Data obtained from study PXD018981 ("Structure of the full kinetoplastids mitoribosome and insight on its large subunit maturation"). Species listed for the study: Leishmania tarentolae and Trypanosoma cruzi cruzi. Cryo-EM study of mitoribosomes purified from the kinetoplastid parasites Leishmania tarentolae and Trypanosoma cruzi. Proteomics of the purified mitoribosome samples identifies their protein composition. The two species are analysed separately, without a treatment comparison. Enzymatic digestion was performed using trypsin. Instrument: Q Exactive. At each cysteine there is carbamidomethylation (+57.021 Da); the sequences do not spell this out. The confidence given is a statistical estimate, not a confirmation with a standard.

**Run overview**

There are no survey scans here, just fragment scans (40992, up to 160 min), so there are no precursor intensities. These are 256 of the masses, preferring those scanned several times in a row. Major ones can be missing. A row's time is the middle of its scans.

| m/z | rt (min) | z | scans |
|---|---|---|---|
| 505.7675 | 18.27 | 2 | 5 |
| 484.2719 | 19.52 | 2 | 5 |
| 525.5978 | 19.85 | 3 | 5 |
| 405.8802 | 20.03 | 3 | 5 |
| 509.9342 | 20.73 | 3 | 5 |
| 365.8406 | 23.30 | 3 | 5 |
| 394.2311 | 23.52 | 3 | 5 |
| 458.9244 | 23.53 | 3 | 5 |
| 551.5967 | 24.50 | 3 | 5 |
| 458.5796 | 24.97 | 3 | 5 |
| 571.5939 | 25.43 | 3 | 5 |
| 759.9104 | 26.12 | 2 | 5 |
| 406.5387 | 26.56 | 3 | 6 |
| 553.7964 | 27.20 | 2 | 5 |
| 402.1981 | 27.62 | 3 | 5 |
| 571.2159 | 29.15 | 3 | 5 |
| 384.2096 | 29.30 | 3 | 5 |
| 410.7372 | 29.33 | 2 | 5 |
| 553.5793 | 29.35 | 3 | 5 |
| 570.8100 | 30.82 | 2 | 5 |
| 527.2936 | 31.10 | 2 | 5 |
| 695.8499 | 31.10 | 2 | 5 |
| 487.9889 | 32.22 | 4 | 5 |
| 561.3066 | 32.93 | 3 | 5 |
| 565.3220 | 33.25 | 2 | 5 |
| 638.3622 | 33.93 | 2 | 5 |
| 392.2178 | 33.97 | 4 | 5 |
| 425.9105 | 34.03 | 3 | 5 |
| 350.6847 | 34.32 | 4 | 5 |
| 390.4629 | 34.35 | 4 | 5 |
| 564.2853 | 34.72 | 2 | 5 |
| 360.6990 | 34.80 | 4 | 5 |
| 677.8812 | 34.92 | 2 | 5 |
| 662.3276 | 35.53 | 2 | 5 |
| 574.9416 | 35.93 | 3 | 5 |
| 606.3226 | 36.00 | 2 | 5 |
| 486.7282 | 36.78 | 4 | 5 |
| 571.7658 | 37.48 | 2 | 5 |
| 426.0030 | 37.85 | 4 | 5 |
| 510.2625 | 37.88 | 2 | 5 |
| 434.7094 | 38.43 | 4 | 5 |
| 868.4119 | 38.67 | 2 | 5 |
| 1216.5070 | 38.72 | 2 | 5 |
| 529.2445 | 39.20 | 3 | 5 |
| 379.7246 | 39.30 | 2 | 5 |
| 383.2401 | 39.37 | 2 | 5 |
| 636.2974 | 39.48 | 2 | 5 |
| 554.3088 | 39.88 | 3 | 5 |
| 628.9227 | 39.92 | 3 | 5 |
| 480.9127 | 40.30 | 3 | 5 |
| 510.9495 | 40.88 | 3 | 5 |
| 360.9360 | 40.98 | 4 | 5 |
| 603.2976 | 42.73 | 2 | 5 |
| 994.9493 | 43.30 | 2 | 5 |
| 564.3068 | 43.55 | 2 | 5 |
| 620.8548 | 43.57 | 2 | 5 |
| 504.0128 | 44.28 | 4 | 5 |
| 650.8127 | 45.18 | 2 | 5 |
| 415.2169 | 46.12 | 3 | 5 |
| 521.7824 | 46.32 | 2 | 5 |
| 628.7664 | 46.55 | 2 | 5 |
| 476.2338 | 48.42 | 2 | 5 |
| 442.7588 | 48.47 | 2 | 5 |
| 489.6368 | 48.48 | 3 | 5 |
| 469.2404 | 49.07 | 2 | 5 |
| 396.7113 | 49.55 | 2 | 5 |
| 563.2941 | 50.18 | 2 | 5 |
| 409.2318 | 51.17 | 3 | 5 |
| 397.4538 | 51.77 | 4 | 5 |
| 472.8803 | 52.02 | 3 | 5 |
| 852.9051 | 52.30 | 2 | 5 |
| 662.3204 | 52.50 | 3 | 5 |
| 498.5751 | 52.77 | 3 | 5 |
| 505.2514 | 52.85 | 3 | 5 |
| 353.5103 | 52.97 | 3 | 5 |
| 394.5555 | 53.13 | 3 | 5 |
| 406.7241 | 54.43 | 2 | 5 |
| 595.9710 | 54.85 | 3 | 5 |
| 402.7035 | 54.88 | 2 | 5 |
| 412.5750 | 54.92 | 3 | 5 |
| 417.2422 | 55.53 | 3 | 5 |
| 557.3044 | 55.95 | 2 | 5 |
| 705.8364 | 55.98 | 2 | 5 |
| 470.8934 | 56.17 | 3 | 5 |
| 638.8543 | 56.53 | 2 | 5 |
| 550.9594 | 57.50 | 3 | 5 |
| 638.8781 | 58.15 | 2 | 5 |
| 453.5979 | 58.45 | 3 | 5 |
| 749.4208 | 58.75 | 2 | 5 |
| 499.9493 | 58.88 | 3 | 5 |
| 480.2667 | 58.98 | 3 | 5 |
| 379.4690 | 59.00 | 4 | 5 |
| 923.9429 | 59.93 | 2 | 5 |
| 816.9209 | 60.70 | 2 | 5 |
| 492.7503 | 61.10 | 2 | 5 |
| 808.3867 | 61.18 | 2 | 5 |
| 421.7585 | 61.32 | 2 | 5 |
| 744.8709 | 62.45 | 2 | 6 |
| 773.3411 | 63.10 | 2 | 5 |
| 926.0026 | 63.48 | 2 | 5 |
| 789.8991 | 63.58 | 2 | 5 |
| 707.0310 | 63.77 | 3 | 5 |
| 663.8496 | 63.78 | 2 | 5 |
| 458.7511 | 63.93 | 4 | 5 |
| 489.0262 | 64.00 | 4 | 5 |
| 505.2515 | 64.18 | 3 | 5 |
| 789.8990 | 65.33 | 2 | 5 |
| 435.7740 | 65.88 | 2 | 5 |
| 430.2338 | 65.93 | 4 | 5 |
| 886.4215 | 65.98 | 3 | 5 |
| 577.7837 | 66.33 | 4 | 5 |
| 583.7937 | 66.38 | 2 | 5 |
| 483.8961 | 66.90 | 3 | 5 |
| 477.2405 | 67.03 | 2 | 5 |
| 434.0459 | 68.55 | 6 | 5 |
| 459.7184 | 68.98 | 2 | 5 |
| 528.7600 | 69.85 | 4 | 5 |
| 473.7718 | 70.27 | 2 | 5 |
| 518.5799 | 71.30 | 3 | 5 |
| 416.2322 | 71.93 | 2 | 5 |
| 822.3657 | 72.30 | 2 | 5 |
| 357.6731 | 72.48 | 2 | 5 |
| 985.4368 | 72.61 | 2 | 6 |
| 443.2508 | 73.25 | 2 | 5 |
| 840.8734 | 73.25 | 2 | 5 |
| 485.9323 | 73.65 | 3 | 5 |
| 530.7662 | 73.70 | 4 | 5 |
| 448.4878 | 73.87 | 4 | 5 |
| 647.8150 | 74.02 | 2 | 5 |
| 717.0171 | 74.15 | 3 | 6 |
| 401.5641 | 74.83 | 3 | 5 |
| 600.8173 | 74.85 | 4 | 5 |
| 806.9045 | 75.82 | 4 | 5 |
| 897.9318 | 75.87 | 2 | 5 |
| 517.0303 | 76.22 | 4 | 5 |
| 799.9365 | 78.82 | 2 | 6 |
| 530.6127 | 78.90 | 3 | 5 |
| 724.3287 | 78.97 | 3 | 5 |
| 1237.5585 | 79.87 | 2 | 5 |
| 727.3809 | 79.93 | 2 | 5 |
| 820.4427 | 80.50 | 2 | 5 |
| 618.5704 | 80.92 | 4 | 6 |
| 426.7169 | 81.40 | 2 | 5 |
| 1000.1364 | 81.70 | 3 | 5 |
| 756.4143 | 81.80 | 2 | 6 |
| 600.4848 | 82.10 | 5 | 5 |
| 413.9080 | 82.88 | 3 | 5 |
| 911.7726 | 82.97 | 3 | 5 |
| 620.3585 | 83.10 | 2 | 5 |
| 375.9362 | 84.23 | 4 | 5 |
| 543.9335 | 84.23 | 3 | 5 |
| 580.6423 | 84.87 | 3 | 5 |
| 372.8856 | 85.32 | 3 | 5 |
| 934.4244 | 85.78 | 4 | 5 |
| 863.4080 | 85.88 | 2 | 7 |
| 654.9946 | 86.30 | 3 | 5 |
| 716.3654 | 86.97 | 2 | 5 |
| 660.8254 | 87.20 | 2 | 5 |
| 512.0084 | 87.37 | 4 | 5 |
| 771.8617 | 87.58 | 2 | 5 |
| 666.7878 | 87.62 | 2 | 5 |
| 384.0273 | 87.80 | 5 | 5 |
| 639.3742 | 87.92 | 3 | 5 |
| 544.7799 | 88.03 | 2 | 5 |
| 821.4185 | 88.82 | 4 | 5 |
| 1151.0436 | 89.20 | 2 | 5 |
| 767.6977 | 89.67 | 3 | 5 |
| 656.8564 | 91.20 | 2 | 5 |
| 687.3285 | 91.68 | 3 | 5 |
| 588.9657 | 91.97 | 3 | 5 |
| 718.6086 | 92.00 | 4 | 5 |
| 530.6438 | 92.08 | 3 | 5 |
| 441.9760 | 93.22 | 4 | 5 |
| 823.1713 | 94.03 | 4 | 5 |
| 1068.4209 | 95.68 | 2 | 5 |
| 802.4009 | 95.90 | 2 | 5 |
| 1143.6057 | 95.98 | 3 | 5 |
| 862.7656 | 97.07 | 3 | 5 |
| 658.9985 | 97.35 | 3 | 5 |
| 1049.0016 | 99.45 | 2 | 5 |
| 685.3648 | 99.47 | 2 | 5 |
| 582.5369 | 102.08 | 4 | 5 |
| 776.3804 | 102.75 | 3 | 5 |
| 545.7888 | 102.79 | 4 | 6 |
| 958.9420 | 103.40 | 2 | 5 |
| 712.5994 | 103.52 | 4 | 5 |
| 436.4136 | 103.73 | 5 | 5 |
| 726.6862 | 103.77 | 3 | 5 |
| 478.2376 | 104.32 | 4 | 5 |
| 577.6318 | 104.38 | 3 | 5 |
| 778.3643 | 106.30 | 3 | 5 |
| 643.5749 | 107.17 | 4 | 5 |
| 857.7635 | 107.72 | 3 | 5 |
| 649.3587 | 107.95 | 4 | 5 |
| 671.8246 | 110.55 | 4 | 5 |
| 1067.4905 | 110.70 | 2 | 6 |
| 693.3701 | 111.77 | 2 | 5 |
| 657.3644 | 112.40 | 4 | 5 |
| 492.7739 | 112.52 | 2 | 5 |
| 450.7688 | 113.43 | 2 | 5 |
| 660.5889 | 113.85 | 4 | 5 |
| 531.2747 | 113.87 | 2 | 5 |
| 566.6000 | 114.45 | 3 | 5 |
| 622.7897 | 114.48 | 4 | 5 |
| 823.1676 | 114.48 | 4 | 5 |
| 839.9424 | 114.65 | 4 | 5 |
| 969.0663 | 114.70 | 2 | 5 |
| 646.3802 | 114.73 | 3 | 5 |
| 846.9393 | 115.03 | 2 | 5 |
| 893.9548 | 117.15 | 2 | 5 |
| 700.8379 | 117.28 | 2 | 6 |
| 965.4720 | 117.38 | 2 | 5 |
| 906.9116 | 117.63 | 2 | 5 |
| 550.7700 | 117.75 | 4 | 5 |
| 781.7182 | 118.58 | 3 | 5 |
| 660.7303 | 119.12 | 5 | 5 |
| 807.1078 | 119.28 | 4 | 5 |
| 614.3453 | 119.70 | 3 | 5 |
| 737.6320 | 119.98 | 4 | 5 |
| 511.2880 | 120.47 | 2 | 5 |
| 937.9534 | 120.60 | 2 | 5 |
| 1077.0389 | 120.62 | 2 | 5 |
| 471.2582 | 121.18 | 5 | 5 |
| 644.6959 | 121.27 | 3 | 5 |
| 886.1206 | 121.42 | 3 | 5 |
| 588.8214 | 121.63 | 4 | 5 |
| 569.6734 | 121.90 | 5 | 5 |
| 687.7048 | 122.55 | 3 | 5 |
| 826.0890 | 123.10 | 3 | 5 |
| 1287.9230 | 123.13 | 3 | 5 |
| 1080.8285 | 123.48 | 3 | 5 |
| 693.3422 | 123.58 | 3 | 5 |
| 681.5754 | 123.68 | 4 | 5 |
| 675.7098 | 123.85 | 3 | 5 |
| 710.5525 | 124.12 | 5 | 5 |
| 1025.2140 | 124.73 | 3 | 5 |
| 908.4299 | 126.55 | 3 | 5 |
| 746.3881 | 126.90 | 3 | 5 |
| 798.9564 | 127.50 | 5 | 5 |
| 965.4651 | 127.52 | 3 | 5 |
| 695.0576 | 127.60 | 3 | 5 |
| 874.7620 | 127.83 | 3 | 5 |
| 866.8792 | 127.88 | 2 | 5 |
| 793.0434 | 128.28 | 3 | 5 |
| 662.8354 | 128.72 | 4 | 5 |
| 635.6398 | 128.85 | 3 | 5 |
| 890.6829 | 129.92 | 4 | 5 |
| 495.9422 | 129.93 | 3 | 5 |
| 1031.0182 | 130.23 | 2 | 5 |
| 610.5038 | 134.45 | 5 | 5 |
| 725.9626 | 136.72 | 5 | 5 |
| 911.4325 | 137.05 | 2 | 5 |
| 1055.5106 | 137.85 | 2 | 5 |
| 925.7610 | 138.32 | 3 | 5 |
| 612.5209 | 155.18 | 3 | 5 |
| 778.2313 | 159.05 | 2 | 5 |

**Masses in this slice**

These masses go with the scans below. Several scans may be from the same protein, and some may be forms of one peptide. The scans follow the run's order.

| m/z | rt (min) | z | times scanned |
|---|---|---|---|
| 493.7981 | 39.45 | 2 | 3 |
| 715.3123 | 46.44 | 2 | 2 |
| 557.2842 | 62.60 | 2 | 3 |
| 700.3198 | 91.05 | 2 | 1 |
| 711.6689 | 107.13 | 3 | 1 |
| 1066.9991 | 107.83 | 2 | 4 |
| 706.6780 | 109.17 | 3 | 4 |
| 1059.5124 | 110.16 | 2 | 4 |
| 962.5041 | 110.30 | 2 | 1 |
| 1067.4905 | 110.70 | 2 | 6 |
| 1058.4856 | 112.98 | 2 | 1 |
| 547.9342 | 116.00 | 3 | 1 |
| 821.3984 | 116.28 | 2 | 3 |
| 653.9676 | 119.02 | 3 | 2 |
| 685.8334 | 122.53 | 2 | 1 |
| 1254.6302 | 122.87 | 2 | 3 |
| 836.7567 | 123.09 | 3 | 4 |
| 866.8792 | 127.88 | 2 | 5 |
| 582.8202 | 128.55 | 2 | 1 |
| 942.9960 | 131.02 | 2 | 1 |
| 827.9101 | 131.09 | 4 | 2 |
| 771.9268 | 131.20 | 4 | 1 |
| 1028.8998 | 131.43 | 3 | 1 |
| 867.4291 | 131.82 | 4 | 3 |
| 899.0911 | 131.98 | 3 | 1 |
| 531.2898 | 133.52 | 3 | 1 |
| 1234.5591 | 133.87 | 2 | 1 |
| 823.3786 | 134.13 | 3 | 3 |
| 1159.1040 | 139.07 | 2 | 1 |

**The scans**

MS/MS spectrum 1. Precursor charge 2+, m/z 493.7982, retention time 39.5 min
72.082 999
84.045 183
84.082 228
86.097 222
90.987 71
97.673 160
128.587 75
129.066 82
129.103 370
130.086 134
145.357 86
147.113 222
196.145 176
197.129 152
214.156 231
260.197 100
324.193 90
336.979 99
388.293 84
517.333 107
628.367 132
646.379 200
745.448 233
Assignment: QLVEEKLK [very strong]
Source protein: Uncharacterized protein (LtaPh_3300100, A0A640KW45)
Peak labels:
y1: 147.113
y2: 260.197
y3: 388.293
y4: 517.333
y5: 646.379
y6: 745.448
y1-H2O: 129.103
y1-NH3: 130.086
y5-H2O: 628.367
b3-NH3: 324.193
a2: 214.156
imm(V): 72.082
imm(E-H2O): 84.045
imm(K-NH3): 84.082
imm(L/I): 86.097

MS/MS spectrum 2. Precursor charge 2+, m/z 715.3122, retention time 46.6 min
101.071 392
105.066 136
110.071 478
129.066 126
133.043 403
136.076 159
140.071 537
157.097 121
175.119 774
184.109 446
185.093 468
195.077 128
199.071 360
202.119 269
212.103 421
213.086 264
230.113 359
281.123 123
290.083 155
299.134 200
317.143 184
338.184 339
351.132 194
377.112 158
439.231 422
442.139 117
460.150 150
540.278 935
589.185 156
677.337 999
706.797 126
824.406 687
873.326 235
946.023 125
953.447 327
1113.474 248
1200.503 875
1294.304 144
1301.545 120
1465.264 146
Assignment: QTSCEFHTTYR [very strong]
Source protein: Uncharacterized protein (LtaPh_3300100, A0A640KW45)
Peak labels:
y1: 175.119
y2: 338.184
y3: 439.231
y4: 540.278
y5: 677.337
y6: 824.406
y7: 953.447
y8: 1113.474
y9: 1200.503
y10: 1301.545
b2: 230.113
b3: 317.143
b2-H2O: 212.103
b2-NH3: 213.086
b3-H2O: 299.134
b4-NH3: 460.150
b5-NH3: 589.185
b7-NH3: 873.326
a1: 101.071
a2: 202.119
prec-NH3^2+: 706.797
int SCE: 377.112
imm(H): 110.071
imm(C(cam)): 133.043
imm(Y): 136.076

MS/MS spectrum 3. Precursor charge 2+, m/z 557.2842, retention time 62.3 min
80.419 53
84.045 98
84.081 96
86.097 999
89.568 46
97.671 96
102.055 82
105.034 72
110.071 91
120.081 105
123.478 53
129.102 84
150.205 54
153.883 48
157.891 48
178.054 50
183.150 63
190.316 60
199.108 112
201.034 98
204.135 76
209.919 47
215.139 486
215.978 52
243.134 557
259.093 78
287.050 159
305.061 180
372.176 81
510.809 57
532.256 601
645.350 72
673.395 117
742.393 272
Assignment: LEEPLPCAGK [very strong]
Source protein: Uncharacterized protein (LtaPh_3300100, A0A640KW45)
Peak labels:
y2: 204.135
y5: 532.256
y6: 645.350
y7: 742.393
b2: 243.134
b3: 372.176
y1-H2O: 129.102
a2: 215.139
int EE: 259.093
imm(E-H2O): 84.045
imm(K-NH3): 84.081
imm(L/I): 86.097
imm(E): 102.055

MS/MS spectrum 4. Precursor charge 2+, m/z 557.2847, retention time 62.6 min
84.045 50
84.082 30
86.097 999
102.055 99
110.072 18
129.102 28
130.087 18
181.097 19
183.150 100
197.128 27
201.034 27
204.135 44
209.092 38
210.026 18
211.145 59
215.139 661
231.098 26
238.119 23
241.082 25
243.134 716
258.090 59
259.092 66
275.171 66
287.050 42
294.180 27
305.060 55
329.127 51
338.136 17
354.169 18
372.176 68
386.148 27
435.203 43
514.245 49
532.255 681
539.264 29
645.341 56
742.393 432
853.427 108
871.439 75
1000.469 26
The same precursor as scan 3 and at about the same time. Recurring here: scan 3's b2, b3, y2, y5, y6 and y7.
Assignment: LEEPLPCAGK [very strong]
Source protein: Uncharacterized protein (LtaPh_3300100, A0A640KW45)
Peak labels:
y2: 204.135
y3: 275.171
y4: 435.203
y5: 532.255
y6: 645.341
y7: 742.393
y8: 871.439
y9: 1000.469
b2: 243.134
b3: 372.176
y1-H2O: 129.102
y1-NH3: 130.087
y8-H2O: 853.427
b3-H2O: 354.169
a2: 215.139
int PL-CO: 183.150
int PL: 211.145
int EE-CO: 231.098
int EE-H2O: 241.082
int PC: 258.090
int EE: 259.092
int PCA: 329.127
int PCAG: 386.148
int PLPCA: 539.264
imm(E-H2O): 84.045
imm(K-NH3): 84.082
imm(L/I): 86.097
imm(E): 102.055

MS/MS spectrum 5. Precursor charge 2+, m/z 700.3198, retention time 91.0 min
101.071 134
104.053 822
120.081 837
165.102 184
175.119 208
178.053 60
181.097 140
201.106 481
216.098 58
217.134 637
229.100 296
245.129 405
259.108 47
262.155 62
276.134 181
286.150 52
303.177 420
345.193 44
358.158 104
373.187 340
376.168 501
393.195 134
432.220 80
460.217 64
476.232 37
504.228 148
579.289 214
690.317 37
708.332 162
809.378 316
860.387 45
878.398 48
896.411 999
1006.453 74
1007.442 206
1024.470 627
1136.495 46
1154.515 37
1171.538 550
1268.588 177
Assignment: MPFQSTEFEQR [very strong]
Source protein: Uncharacterized protein (LtaPh_3300100, A0A640KW45)
Peak labels:
y1: 175.119
y2: 303.177
y3: 432.220
y4: 579.289
y5: 708.332
y6: 809.378
y7: 896.411
y8: 1024.470
y9: 1171.538
y10: 1268.588
b2: 229.100
b3: 376.168
b4: 504.228
y2-NH3: 286.150
y5-H2O: 690.317
y7-H2O: 878.398
y8-H2O: 1006.453
y8-NH3: 1007.442
y9-NH3: 1154.515
b3-H2O: 358.158
a2: 201.106
a4: 476.232
int QS: 216.098
int PF-CO: 217.134
int PF: 245.129
int FQ: 276.134
int PFQ: 373.187
int PFQS: 460.217
imm(Q): 101.071
imm(M): 104.053
imm(F): 120.081

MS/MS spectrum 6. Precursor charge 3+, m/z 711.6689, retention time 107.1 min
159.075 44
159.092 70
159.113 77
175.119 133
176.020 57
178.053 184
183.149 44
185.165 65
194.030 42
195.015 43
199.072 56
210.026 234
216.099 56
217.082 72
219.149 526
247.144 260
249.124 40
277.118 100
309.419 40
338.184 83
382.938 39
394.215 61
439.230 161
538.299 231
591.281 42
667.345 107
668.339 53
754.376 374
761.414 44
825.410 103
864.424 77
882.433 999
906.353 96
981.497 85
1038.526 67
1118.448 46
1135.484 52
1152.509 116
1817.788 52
Assignment: FVFENTNENGVGASEVTYR [very strong]
Source protein: Uncharacterized protein (LtaPh_3300100, A0A640KW45)
Peak labels:
y1: 175.119
y2: 338.184
y3: 439.230
y4: 538.299
y5: 667.345
y6: 754.376
y7: 825.410
y8: 882.433
y9: 981.497
y10: 1038.526
b2: 247.144
b3: 394.215
b10: 1152.509
y8-H2O: 864.424
b10-NH3: 1135.484
a2: 219.149
int AS: 159.075
int SE-H2O: 199.072
int NT: 216.099
int SE: 217.082
int FE-CO: 249.124
int FE: 277.118

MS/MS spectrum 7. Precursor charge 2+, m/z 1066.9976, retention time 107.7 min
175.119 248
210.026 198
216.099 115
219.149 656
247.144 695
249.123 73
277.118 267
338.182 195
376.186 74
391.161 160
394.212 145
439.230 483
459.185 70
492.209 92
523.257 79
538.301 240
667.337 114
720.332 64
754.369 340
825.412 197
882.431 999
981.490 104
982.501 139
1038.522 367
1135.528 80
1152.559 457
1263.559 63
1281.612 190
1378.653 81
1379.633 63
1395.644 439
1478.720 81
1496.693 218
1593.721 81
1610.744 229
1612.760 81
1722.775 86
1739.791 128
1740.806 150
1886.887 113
The same neutral mass as scan 6, in a different charge state. Shared peaks include that scan's y3, y4, y5, y6, y7, y8, y9 and y10.
Assignment: FVFENTNENGVGASEVTYR [very strong]
Source protein: Uncharacterized protein (LtaPh_3300100, A0A640KW45)
Peak labels:
y1: 175.119
y2: 338.182
y3: 439.230
y4: 538.301
y5: 667.337
y6: 754.369
y7: 825.412
y8: 882.431
y9: 981.490
y10: 1038.522
y11: 1152.559
y12: 1281.612
y13: 1395.644
y14: 1496.693
y15: 1610.744
y16: 1739.791
y17: 1886.887
b2: 247.144
b3: 394.212
b4: 523.257
b13: 1379.633
y11-NH3: 1135.528
y15-NH3: 1593.721
y16-NH3: 1722.775
b6-H2O: 720.332
a2: 219.149
int NT: 216.099
int FE-CO: 249.123
int FE: 277.118
int VFE: 376.186
int FEN: 391.161
int ENTN: 459.185
int FENT: 492.209
y16 M+1: 1740.806

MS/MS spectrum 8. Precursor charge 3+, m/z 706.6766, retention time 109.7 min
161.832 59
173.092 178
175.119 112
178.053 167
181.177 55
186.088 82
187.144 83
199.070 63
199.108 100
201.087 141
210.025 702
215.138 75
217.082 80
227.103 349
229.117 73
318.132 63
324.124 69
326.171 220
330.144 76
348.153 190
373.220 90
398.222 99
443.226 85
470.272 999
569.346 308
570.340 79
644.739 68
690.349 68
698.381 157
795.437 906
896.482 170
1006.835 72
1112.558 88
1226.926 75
Assignment: EAFLTQMNASETPEVPPTR [very strong]
Source protein: Uncharacterized protein (LtaPh_3300100, A0A640KW45)
Peak labels:
y1: 175.119
y3: 373.220
y4: 470.272
y5: 569.346
y6: 698.381
y7: 795.437
y7^2+: 398.222
y8: 896.482
y10: 1112.558
b2: 201.087
b3: 348.153
b6: 690.349
b3-H2O: 330.144
b4-H2O: 443.226
a2: 173.092
int NA: 186.088
int LT-CO: 187.144
int SE-H2O: 199.070
int TP: 199.108
int LT: 215.138
int SE: 217.082
int PE: 227.103
int EV: 229.117
int SET: 318.132
int PEV: 326.171

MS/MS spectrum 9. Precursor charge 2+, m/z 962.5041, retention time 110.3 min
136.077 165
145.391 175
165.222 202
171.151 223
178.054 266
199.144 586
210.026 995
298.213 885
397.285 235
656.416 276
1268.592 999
Assignment: VVVVKMPFQSTEFEQR [strong]
Source protein: Uncharacterized protein (LtaPh_3300100, A0A640KW45)
Peak labels:
y10: 1268.592
b2: 199.144
b3: 298.213
b4: 397.285
b6: 656.416
a2: 171.151

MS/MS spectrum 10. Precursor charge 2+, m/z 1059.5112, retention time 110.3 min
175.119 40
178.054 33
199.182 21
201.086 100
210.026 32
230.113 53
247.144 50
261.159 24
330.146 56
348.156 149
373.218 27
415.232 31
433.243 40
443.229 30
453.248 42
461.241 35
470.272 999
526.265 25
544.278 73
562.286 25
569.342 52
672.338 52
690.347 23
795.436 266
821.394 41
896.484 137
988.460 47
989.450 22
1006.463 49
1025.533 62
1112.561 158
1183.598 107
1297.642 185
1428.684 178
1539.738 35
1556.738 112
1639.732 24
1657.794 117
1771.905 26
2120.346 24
The same neutral mass as scan 8, at another charge. Recurring here: that scan's b6, y1, y3, y4, y5, y7, y8 and y10.
Assignment: EAFLTQMNASETPEVPPTR [very strong]
Source protein: Uncharacterized protein (LtaPh_3300100, A0A640KW45)
Peak labels:
y1: 175.119
y3: 373.218
y4: 470.272
y5: 569.342
y7: 795.436
y8: 896.484
y9: 1025.533
y10: 1112.561
y11: 1183.598
y12: 1297.642
y13: 1428.684
y14: 1556.738
y15: 1657.794
b2: 201.086
b3: 348.156
b4: 461.241
b5: 562.286
b6: 690.347
b7: 821.394
b9: 1006.463
y4-NH3: 453.248
b3-H2O: 330.146
b4-H2O: 443.229
b5-H2O: 544.278
b6-H2O: 672.338
b9-H2O: 988.460
b9-NH3: 989.450
a4: 433.243
int TQ: 230.113
int FL: 261.159

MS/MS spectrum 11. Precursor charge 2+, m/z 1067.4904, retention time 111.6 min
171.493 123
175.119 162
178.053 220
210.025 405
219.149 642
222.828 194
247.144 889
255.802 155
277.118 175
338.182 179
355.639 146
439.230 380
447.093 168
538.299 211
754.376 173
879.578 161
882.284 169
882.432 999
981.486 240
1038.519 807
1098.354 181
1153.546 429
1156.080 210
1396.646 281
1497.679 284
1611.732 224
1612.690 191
Against scan 6, the neutral mass is about 0.98 Da heavier. Shared peaks include scan 6's b2, y1, y2, y3, y4, y6, y8 and y10.
Assignment: FVFENTNEN[Deamidated]GVGASEVTYR [very strong]
Source protein: Uncharacterized protein (LtaPh_3300100, A0A640KW45)
Peak labels:
y1: 175.119
y2: 338.182
y3: 439.230
y4: 538.299
y6: 754.376
y8: 882.432
y10: 1038.519
y11: 1153.546
y13: 1396.646
y14: 1497.679
y15: 1611.732
b2: 247.144
a2: 219.149
int FE: 277.118

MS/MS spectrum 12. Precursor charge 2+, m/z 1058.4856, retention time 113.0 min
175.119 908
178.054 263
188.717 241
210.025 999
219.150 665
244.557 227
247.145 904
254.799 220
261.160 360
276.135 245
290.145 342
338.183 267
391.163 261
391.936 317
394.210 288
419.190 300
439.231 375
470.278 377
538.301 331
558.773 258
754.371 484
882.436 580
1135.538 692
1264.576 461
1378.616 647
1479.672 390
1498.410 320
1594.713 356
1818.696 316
Relative to scan 7, the neutral mass is about 17.02 Da lighter. Shared peaks include that scan's b2, b3, y1, y2, y3, y4, y6 and y8. Shifted by that mass: scan 7's y11 to 1135.538, y12 to 1264.576, y13 to 1378.616, y14 to 1479.672.
Assignment: FVFENTNEN[Ammonia-loss]GVGASEVTYR [moderate]
Source protein: Uncharacterized protein (LtaPh_3300100, A0A640KW45), if the peptide is right
Peak labels:
y1: 175.119
y2: 338.183
y3: 439.231
y4: 538.301
y6: 754.371
y8: 882.436
y11: 1135.538
y12: 1264.576
y13: 1378.616
y14: 1479.672
b2: 247.145
b3: 394.210
a2: 219.150
int FEN: 391.163

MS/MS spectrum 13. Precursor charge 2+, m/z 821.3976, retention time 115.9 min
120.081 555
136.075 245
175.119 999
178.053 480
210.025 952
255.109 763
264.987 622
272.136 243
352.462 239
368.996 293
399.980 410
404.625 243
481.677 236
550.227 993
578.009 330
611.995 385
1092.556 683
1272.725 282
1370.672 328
Assignment: DRYDTEEVAQFLR [strong]
Source protein: Uncharacterized protein (LtaPh_3300100, A0A640KW45)
Peak labels:
y1: 175.119
y11: 1370.672
b2: 272.136
b4: 550.227
b2-NH3: 255.109
imm(F): 120.081
imm(Y): 136.075

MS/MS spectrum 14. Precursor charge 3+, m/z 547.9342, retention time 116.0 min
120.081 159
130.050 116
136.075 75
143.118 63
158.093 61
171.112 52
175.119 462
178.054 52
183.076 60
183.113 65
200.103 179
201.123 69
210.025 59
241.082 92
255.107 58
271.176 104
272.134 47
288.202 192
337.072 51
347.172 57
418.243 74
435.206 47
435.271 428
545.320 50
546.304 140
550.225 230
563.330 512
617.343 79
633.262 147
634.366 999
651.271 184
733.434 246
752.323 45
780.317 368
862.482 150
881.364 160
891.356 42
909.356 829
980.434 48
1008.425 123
Same neutral mass as scan 13, at another charge and at about the same time. Shared peaks include scan 13's b2, b4 and y1.
Assignment: DRYDTEEVAQFLR [very strong]
Source protein: Uncharacterized protein (LtaPh_3300100, A0A640KW45)
Peak labels:
y1: 175.119
y2: 288.202
y3: 435.271
y4: 563.330
y5: 634.366
y6: 733.434
y7: 862.482
b2: 272.134
b4: 550.225
b5: 651.271
b6: 780.317
b7: 909.356
b8: 1008.425
y1-NH3: 158.093
y2-NH3: 271.176
y3-NH3: 418.243
y4-H2O: 545.320
y4-NH3: 546.304
y5-NH3: 617.343
b2-NH3: 255.107
b5-H2O: 633.262
a6: 752.323
a7: 881.364
a8: 980.434
int VA-CO: 143.118
int VA: 171.112
int AQ: 200.103
int AQF: 347.172
imm(F): 120.081
imm(Y): 136.075

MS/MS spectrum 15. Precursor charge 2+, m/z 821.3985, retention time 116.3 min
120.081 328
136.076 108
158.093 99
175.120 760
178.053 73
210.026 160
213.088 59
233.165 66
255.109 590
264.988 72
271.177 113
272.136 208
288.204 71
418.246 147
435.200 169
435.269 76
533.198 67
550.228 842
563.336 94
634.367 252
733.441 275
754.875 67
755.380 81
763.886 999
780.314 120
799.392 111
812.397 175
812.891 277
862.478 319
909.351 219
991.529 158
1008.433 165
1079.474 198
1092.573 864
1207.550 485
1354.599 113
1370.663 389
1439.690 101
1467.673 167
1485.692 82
Same neutral mass as scan 14, at another charge and at about the same time. Shared peaks include scan 14's b8, y1, y2, y3, y4, y5, y6 and y7.
Assignment: DRYDTEEVAQFLR [very strong]
Source protein: Uncharacterized protein (LtaPh_3300100, A0A640KW45)
Peak labels:
y1: 175.120
y2: 288.204
y3: 435.269
y4: 563.336
y5: 634.367
y6: 733.441
y7: 862.478
y8: 991.529
y9: 1092.573
y11: 1370.663
y12^2+: 763.886
b2: 272.136
b3: 435.200
b4: 550.228
b6: 780.314
b7: 909.351
b8: 1008.433
b9: 1079.474
b11: 1354.599
b12: 1467.673
y1-NH3: 158.093
y2-NH3: 271.177
y3-NH3: 418.246
y12-H2O^2+: 754.875
y12-NH3^2+: 755.380
b2-NH3: 255.109
b4-NH3: 533.198
a12: 1439.690
prec-H2O^2+: 812.397
prec-NH3^2+: 812.891
imm(F): 120.081
imm(Y): 136.076

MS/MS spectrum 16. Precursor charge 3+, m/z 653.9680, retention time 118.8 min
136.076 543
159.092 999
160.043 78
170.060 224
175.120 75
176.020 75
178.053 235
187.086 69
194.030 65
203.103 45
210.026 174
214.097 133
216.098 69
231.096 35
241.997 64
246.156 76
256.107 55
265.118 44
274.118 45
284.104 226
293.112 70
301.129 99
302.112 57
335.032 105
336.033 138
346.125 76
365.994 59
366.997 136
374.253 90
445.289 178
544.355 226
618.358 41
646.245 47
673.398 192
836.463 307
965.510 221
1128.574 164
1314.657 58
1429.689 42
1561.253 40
Assignment: WNTEDWYEYEVAKAR [very strong]
Source protein: Uncharacterized protein (LtaPh_3300100, A0A640KW45)
Peak labels:
y1: 175.120
y2: 246.156
y3: 374.253
y4: 445.289
y5: 544.355
y6: 673.398
y7: 836.463
y8: 965.510
y9: 1128.574
y10: 1314.657
y11: 1429.689
b2: 301.129
b5: 646.245
b2-NH3: 284.104
int TE-CO: 203.103
int NT: 216.098
int TE: 231.096
int YE-CO: 265.118
int DW-CO: 274.118
int YE: 293.112
int DW: 302.112
int TED: 346.125
imm(Y): 136.076
imm(W): 159.092

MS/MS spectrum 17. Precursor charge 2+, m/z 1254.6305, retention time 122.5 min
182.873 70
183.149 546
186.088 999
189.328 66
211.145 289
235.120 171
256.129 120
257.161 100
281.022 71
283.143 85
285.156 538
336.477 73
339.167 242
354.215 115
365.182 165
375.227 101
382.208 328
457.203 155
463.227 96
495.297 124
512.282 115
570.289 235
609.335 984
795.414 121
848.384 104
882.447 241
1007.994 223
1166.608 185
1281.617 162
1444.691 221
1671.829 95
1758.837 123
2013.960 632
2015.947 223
Assignment: ANVPIPGTSNIYDANVSWPHVEK [very strong]
Source protein: Uncharacterized protein (LtaPh_3300100, A0A640KW45)
Peak labels:
y3: 375.227
y4: 512.282
y5: 609.335
y6: 795.414
y7: 882.447
y10: 1166.608
y11: 1281.617
y12: 1444.691
y14: 1671.829
y15: 1758.837
y18: 2013.960
b2: 186.088
b3: 285.156
b4: 382.208
b5: 495.297
b4-NH3: 365.182
a3: 257.161
a4: 354.215
int PI-CO: 183.149
int PI: 211.145
int PH: 235.120
int PGT: 256.129
int PGTSN: 457.203
int PHVE: 463.227
int PGTSNI: 570.289

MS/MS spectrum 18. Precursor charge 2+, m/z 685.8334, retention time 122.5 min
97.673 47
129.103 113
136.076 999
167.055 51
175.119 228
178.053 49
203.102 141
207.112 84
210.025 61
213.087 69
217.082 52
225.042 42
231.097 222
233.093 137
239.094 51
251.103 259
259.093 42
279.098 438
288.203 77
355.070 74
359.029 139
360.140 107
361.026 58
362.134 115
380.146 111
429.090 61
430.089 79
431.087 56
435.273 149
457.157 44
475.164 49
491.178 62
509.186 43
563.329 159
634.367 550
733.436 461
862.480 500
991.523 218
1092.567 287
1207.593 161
Against scan 14, this peptide measures about 271.13 Da lighter. The peaks in common include that scan's y1, y2, y3, y4, y5, y6 and y7. Shifted by that mass: scan 14's b4 to 279.098 (b2 here), b5 to 380.146 (b3 here), b6 to 509.186 (b4 here).
Assignment: YDTEEVAQFLR [very strong]
Source protein: Uncharacterized protein (LtaPh_3300100, A0A640KW45)
Peak labels:
y1: 175.119
y2: 288.203
y3: 435.273
y4: 563.329
y5: 634.367
y6: 733.436
y7: 862.480
y8: 991.523
y9: 1092.567
y10: 1207.593
b2: 279.098
b3: 380.146
b4: 509.186
b3-H2O: 362.134
b4-H2O: 491.178
a2: 251.103
int TE-CO: 203.102
int TE-H2O: 213.087
int DT: 217.082
int TE: 231.097
int EE: 259.093
int TEE: 360.140
int DTEE: 475.164
imm(Y): 136.076

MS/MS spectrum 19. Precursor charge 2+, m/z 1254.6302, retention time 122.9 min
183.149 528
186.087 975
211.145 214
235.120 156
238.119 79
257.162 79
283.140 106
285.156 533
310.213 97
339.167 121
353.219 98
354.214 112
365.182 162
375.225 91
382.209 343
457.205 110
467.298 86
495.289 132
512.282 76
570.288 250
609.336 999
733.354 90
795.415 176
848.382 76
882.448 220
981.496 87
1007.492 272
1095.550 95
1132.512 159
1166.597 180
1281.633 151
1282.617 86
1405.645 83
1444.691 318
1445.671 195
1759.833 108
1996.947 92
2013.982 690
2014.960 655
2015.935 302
The same precursor as scan 17 and at about the same time. Shared peaks include scan 17's y4, y5, y6, y7, y10, y11, y12 and y18.
Assignment: ANVPIPGTSNIYDANVSWPHVEK [very strong]
Source protein: Uncharacterized protein (LtaPh_3300100, A0A640KW45)
Peak labels:
y3: 375.225
y4: 512.282
y5: 609.336
y6: 795.415
y7: 882.448
y9: 1095.550
y10: 1166.597
y11: 1281.633
y12: 1444.691
y18: 2013.982
y18^2+: 1007.492
b2: 186.087
b3: 285.156
b4: 382.209
b5: 495.289
b19: 1996.947
b4-NH3: 365.182
a3: 257.162
a4: 354.214
a5: 467.298
int PI-CO: 183.149
int PI: 211.145
int PH: 235.120
int VPI: 310.213
int PGTSN: 457.205
int PGTSNI: 570.288

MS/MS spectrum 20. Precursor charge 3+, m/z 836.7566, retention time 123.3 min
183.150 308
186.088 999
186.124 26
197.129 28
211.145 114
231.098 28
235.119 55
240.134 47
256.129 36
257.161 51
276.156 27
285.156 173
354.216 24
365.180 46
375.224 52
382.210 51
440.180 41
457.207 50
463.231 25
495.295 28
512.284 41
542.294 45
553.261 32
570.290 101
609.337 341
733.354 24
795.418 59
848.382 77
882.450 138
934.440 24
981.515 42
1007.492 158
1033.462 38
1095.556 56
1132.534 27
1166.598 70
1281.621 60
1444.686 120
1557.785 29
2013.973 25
Same neutral mass as scan 17, at another charge. The peaks in common include that scan's y4, y5, y6, y7, y10, y11, y12 and y18.
Assignment: ANVPIPGTSNIYDANVSWPHVEK [very strong]
Source protein: Uncharacterized protein (LtaPh_3300100, A0A640KW45)
Peak labels:
y2: 276.156
y3: 375.224
y4: 512.284
y5: 609.337
y6: 795.418
y7: 882.450
y8: 981.515
y9: 1095.556
y10: 1166.598
y11: 1281.621
y12: 1444.686
y13: 1557.785
y18: 2013.973
y18^2+: 1007.492
b2: 186.088
b3: 285.156
b4: 382.210
b5: 495.295
b4-NH3: 365.180
a3: 257.161
a4: 354.216
int PI-CO: 183.150
int VP: 197.129
int PI: 211.145
int PH: 235.119
int PGT: 256.129
int PGTSN: 457.207
int PHVE: 463.231
int PGTSNI: 570.290

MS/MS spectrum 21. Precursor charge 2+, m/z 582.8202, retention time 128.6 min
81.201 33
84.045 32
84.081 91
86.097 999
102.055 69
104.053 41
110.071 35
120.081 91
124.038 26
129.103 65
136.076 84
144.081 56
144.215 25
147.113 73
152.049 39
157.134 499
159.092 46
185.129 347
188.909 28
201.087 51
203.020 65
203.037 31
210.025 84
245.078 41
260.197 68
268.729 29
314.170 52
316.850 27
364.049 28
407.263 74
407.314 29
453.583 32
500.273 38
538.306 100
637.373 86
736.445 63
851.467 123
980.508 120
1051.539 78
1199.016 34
Assignment: LAEDVVMFLK [very strong]
Source protein: Uncharacterized protein (LtaPh_3300100, A0A640KW45)
Peak labels:
y1: 147.113
y2: 260.197
y3: 407.263
y4: 538.306
y5: 637.373
y6: 736.445
y7: 851.467
y8: 980.508
y9: 1051.539
b2: 185.129
b3: 314.170
y1-H2O: 129.103
a2: 157.134
int AE: 201.087
int ED: 245.078
imm(E-H2O): 84.045
imm(K-NH3): 84.081
imm(L/I): 86.097
imm(E): 102.055
imm(M): 104.053
imm(F): 120.081

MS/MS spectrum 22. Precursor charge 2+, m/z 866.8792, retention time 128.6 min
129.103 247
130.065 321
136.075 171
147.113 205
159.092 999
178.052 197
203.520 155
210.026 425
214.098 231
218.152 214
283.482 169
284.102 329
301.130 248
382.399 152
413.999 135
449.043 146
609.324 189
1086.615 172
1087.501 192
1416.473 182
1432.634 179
Against scan 16, the neutral mass is about 227.14 Da lighter. Shared peaks include that scan's b2. Shifted by that mass: scan 16's y3 to 147.113 (y1 here), y4 to 218.152 (y2 here), y7 to 609.324 (y5 here), y10 to 1087.501 (y8 here).
Assignment: WNTEDWYEYEVAK [strong]
Source protein: Uncharacterized protein (LtaPh_3300100, A0A640KW45)
Peak labels:
y1: 147.113
y2: 218.152
y5: 609.324
y8: 1087.501
y11: 1432.634
b2: 301.130
y1-H2O: 129.103
b2-NH3: 284.102
imm(Y): 136.075
imm(W): 159.092

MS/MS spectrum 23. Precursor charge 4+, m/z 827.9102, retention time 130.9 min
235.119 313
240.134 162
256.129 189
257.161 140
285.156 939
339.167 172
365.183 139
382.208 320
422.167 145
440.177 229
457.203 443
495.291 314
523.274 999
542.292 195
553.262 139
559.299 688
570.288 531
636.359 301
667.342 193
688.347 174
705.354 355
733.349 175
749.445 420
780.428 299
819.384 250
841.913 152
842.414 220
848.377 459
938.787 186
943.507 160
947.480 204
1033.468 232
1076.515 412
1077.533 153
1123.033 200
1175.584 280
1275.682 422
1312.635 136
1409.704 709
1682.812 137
Against scan 20, the neutral mass is about 800.36 Da heavier. Recurring here: that scan's b3, b4 and b5. Shifted by that mass: that scan's y2 to 1076.515 (y8 here), y3 to 1175.584 (y9 here), y4 to 1312.635 (y10 here), y5 to 1409.704 (y11 here), y7 to 1682.812 (y13 here).
Assignment: ANVPIPGTSNIYDANVSWPHVEKMEPWTR [strong]
Source protein: Uncharacterized protein (LtaPh_3300100, A0A640KW45)
Peak labels:
y4: 559.299
y5: 688.347
y6: 819.384
y7: 947.480
y8: 1076.515
y9: 1175.584
y10: 1312.635
y11: 1409.704
y11^2+: 705.354
y13: 1682.812
y13^2+: 841.913
y18^2+: 1123.033
y24^3+: 938.787
b3: 285.156
b4: 382.208
b5: 495.291
b4-NH3: 365.183
a3: 257.161
int PH: 235.119
int PGT: 256.129
int PGTSN: 457.203
int PGTSNI: 570.288
y13^2+ M+1: 842.414

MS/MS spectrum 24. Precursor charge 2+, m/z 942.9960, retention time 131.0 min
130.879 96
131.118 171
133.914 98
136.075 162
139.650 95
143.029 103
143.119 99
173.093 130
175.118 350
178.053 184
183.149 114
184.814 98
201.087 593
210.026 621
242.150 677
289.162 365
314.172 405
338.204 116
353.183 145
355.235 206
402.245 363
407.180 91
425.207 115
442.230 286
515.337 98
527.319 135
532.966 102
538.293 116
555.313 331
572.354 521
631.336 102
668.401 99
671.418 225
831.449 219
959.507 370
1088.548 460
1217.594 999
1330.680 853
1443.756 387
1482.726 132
Assignment: AELQLLEEQCVGLINR [very strong]
Source protein: Uncharacterized protein (LtaPh_3300100, A0A640KW45)
Peak labels:
y1: 175.118
y2: 289.162
y3: 402.245
y4: 515.337
y5: 572.354
y6: 671.418
y7: 831.449
y8: 959.507
y9: 1088.548
y10: 1217.594
y11: 1330.680
y12: 1443.756
b2: 201.087
b3: 314.172
b4: 442.230
b5: 555.313
b6: 668.401
b4-NH3: 425.207
b5-NH3: 538.293
a2: 173.093
a5: 527.319
int LQ: 242.150
int LQL: 355.235

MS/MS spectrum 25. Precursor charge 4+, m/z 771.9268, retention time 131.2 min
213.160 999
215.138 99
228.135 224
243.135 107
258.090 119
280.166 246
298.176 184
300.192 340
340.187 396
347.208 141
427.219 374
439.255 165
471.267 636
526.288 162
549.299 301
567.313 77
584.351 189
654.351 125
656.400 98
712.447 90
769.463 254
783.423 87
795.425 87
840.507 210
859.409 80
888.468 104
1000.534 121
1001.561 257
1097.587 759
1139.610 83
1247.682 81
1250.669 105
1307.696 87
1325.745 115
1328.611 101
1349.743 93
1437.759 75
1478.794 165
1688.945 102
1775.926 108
Assignment: VLSPLEVQLDVGRLEEPLPCAGKIPAQR [strong]
Source protein: Uncharacterized protein (LtaPh_3300100, A0A640KW45)
Peak labels:
y4: 471.267
y5: 584.351
y6: 712.447
y7: 769.463
y8: 840.507
y9: 1000.534
y10: 1097.587
y10^2+: 549.299
b2: 213.160
b3: 300.192
int LE-CO: 215.138
int LE: 243.135
int PC: 258.090
int LSP-H2O: 280.166
int LSP: 298.176
int PLE: 340.187
int SPLE: 427.219
int PLEV: 439.255
int PLEVQ: 567.313
Looks chimeric with: GLGFYTPDHPQVPFTPVAELK/3 at m/z 771.74, with b3 228.135, y6 656.400, y9 1001.561, y12 1325.745, y16 1775.926

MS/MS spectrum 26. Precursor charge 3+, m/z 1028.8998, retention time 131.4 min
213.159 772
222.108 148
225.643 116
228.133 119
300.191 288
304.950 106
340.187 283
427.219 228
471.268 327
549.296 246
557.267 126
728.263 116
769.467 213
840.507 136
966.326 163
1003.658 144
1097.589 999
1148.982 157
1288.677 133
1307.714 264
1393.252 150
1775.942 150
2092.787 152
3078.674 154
The same neutral mass as scan 25, at another charge and at about the same time. Recurring here: scan 25's b2, b3, y4, y7, y8, y10 and y10^2+.
Assignment: VLSPLEVQLDVGRLEEPLPCAGKIPAQR [strong]
Source protein: Uncharacterized protein (LtaPh_3300100, A0A640KW45)
Peak labels:
y4: 471.268
y7: 769.467
y8: 840.507
y10: 1097.589
y10^2+: 549.296
y12: 1307.714
y25^2+: 1393.252
b2: 213.159
b3: 300.191
int VQ: 228.133
int PLE: 340.187
int SPLE: 427.219

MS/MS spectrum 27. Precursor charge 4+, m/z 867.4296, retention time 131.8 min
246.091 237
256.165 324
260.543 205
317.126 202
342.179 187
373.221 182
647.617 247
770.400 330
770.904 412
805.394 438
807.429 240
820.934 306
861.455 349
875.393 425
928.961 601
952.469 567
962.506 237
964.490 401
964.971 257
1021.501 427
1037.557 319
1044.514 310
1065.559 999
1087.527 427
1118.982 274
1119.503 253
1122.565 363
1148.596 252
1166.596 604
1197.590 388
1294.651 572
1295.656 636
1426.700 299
Assignment: GFPFREAFLTQMNASETPEVPPTRETIMNR [strong]
Source protein: Uncharacterized protein (LtaPh_3300100, A0A640KW45)
Peak labels:
y13^2+: 770.400
y14^2+: 820.934
y16^2+: 928.961
y17^2+: 964.490
y18^2+: 1021.501
b7: 805.394
b8: 952.469
b9: 1065.559
b10: 1166.596
b11: 1294.651
y10-NH3: 1197.590
b10-H2O: 1148.596
a9: 1037.557
int MN: 246.091
int MNA: 317.126
y13^2+ M+1: 770.904
b11 M+1: 1295.656

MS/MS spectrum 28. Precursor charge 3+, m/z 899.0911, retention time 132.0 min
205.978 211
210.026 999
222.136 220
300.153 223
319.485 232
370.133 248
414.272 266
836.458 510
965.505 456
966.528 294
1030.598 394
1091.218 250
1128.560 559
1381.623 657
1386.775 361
Compared with scan 16, this peptide measures about 735.37 Da heavier. Shared peaks include that scan's y7, y8 and y9. Shifted by that mass: that scan's b5 to 1381.623 (b11 here).
Assignment: STFPFRWNTEDWYEYEVAKAR [weak]
Source protein: Uncharacterized protein (LtaPh_3300100, A0A640KW45), if the peptide is right
Peak labels:
y7: 836.458
y8: 965.505
y9: 1128.560
b11: 1381.623
int EVA: 300.153

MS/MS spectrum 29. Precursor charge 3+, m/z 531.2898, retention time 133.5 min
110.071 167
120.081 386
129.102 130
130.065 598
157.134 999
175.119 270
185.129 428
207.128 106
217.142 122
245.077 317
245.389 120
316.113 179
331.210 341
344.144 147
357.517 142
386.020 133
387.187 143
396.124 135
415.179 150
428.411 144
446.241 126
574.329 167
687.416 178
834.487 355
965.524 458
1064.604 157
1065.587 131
Against scan 21, this peptide measures about 427.22 Da heavier. Shared peaks include that scan's b2. Shifted by that mass: that scan's y1 to 574.329 (y5 here), y2 to 687.416 (y6 here), y3 to 834.487 (y7 here), y4 to 965.524 (y8 here), y5 to 1064.604 (y9 here).
Assignment: LAEDVVMFLKDVGR [very strong]
Source protein: Uncharacterized protein (LtaPh_3300100, A0A640KW45)
Peak labels:
y1: 175.119
y3: 331.210
y4: 446.241
y5: 574.329
y6: 687.416
y7: 834.487
y8: 965.524
y9: 1064.604
b2: 185.129
a2: 157.134
int ED: 245.077
int AED: 316.113
int EDV: 344.144
imm(F): 120.081

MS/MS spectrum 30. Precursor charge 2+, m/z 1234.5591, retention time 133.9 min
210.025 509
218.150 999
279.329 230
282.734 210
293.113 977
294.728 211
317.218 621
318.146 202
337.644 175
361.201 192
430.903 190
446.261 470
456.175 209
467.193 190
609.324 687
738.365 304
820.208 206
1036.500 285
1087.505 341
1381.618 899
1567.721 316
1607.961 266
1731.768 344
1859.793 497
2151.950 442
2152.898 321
Relative to scan 22, the neutral mass is about 735.36 Da heavier. The peaks in common include that scan's y2, y5 and y8. Moved by the same mass: scan 22's b2 to 1036.500 (b8 here).
Assignment: STFPFRWNTEDWYEYEVAK [strong]
Source protein: Uncharacterized protein (LtaPh_3300100, A0A640KW45)
Peak labels:
y2: 218.150
y3: 317.218
y4: 446.261
y5: 609.324
y6: 738.365
y8: 1087.505
b8: 1036.500
b11: 1381.618
b12: 1567.721
b14: 1859.793
b3-H2O: 318.146
int YE: 293.113
int YEY: 456.175

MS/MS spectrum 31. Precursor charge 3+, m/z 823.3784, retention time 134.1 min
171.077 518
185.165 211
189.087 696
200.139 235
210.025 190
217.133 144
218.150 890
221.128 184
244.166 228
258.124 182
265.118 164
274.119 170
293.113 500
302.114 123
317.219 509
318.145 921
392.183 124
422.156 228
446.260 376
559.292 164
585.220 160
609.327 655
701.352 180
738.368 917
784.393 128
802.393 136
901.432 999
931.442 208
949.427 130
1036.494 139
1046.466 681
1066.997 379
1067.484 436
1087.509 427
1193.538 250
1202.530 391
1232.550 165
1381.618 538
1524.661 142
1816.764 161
Same neutral mass as scan 30, in a different charge state and at about the same time. Recurring here: that scan's b8, b11, y2, y3, y4, y5, y6 and y8.
Assignment: STFPFRWNTEDWYEYEVAK [very strong]
Source protein: Uncharacterized protein (LtaPh_3300100, A0A640KW45)
Peak labels:
y2: 218.150
y3: 317.219
y4: 446.260
y5: 609.327
y6: 738.368
y7: 901.432
y8: 1087.509
y9: 1202.530
y16^2+: 1066.997
b2: 189.087
b8: 1036.494
b11: 1381.618
y2-H2O: 200.139
b2-H2O: 171.077
b3-H2O: 318.145
int YE-CO: 265.118
int DW-CO: 274.119
int YE: 293.113
int DW: 302.114
int YEV: 392.183
int EYE: 422.156
int YEYE: 585.220
int PFRWN: 701.352

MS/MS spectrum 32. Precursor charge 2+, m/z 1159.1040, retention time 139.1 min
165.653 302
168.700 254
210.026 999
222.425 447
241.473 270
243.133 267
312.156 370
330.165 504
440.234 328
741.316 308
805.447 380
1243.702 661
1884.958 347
Assignment: LESLSSGGDIDPELVAAFNAALK [weak]
Source protein: Uncharacterized protein (LtaPh_3300100, A0A640KW45), if the peptide is right
Peak labels:
y8: 805.447
y12: 1243.702
b2: 243.133
b3: 330.165
b3-H2O: 312.156

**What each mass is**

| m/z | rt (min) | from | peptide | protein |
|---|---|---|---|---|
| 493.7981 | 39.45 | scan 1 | QLVEEKLK | Uncharacterized protein (A0A640KW45) |
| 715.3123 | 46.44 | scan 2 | QTSCEFHTTYR | Uncharacterized protein (A0A640KW45) |
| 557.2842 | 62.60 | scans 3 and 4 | LEEPLPCAGK | Uncharacterized protein (A0A640KW45) |
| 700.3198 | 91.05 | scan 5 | MPFQSTEFEQR | Uncharacterized protein (A0A640KW45) |
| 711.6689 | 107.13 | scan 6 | FVFENTNENGVGASEVTYR | Uncharacterized protein (A0A640KW45) |
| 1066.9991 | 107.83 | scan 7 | FVFENTNENGVGASEVTYR | Uncharacterized protein (A0A640KW45) |
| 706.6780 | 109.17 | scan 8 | EAFLTQMNASETPEVPPTR | Uncharacterized protein (A0A640KW45) |
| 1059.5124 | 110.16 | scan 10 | EAFLTQMNASETPEVPPTR | Uncharacterized protein (A0A640KW45) |
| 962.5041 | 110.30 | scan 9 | VVVVKMPFQSTEFEQR | Uncharacterized protein (A0A640KW45) |
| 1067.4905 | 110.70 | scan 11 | FVFENTNEN[Deamidated]GVGASEVTYR | Uncharacterized protein (A0A640KW45) |
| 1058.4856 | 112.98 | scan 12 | FVFENTNEN[Ammonia-loss]GVGASEVTYR (uncertain) | Uncharacterized protein (A0A640KW45), if the peptide is right |
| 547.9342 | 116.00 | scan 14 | DRYDTEEVAQFLR | Uncharacterized protein (A0A640KW45) |
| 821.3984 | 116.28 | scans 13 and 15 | DRYDTEEVAQFLR | Uncharacterized protein (A0A640KW45) |
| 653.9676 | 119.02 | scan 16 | WNTEDWYEYEVAKAR | Uncharacterized protein (A0A640KW45) |
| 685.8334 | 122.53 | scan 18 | YDTEEVAQFLR | Uncharacterized protein (A0A640KW45) |
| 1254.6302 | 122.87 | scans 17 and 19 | ANVPIPGTSNIYDANVSWPHVEK | Uncharacterized protein (A0A640KW45) |
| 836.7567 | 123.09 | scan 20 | ANVPIPGTSNIYDANVSWPHVEK | Uncharacterized protein (A0A640KW45) |
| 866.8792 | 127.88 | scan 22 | WNTEDWYEYEVAK | Uncharacterized protein (A0A640KW45) |
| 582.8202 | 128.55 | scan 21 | LAEDVVMFLK | Uncharacterized protein (A0A640KW45) |
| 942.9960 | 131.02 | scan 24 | AELQLLEEQCVGLINR | Uncharacterized protein (A0A640KW45) |
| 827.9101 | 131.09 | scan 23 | ANVPIPGTSNIYDANVSWPHVEKMEPWTR | Uncharacterized protein (A0A640KW45) |
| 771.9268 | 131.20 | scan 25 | VLSPLEVQLDVGRLEEPLPCAGKIPAQR | Uncharacterized protein (A0A640KW45) |
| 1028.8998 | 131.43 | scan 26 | VLSPLEVQLDVGRLEEPLPCAGKIPAQR | Uncharacterized protein (A0A640KW45) |
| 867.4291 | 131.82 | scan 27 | GFPFREAFLTQMNASETPEVPPTRETIMNR | Uncharacterized protein (A0A640KW45) |
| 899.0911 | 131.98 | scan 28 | STFPFRWNTEDWYEYEVAKAR (uncertain) | Uncharacterized protein (A0A640KW45), if the peptide is right |
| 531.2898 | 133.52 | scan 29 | LAEDVVMFLKDVGR | Uncharacterized protein (A0A640KW45) |
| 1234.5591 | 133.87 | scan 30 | STFPFRWNTEDWYEYEVAK | Uncharacterized protein (A0A640KW45) |
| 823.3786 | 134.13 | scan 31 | STFPFRWNTEDWYEYEVAK | Uncharacterized protein (A0A640KW45) |
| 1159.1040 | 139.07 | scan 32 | LESLSSGGDIDPELVAAFNAALK (uncertain) | Uncharacterized protein (A0A640KW45), if the peptide is right |

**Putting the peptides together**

- Scans 1, 2, 3, 4, 5, 6, 7, 8, 9, 10, 11, 13, 14, 15, 16, 17, 18, 19, 20, 21, 22, 23, 24, 25, 26, 27, 29, 30 and 31: 19 peptides of Uncharacterized protein (LtaPh_3300100, A0A640KW45). These scans cover residues 135-164, 175-223, 227-245, 259-280, 315-372, 403-418 and 429-439 of its 505 residues. Scans 12, 28 and 32 may belong here too.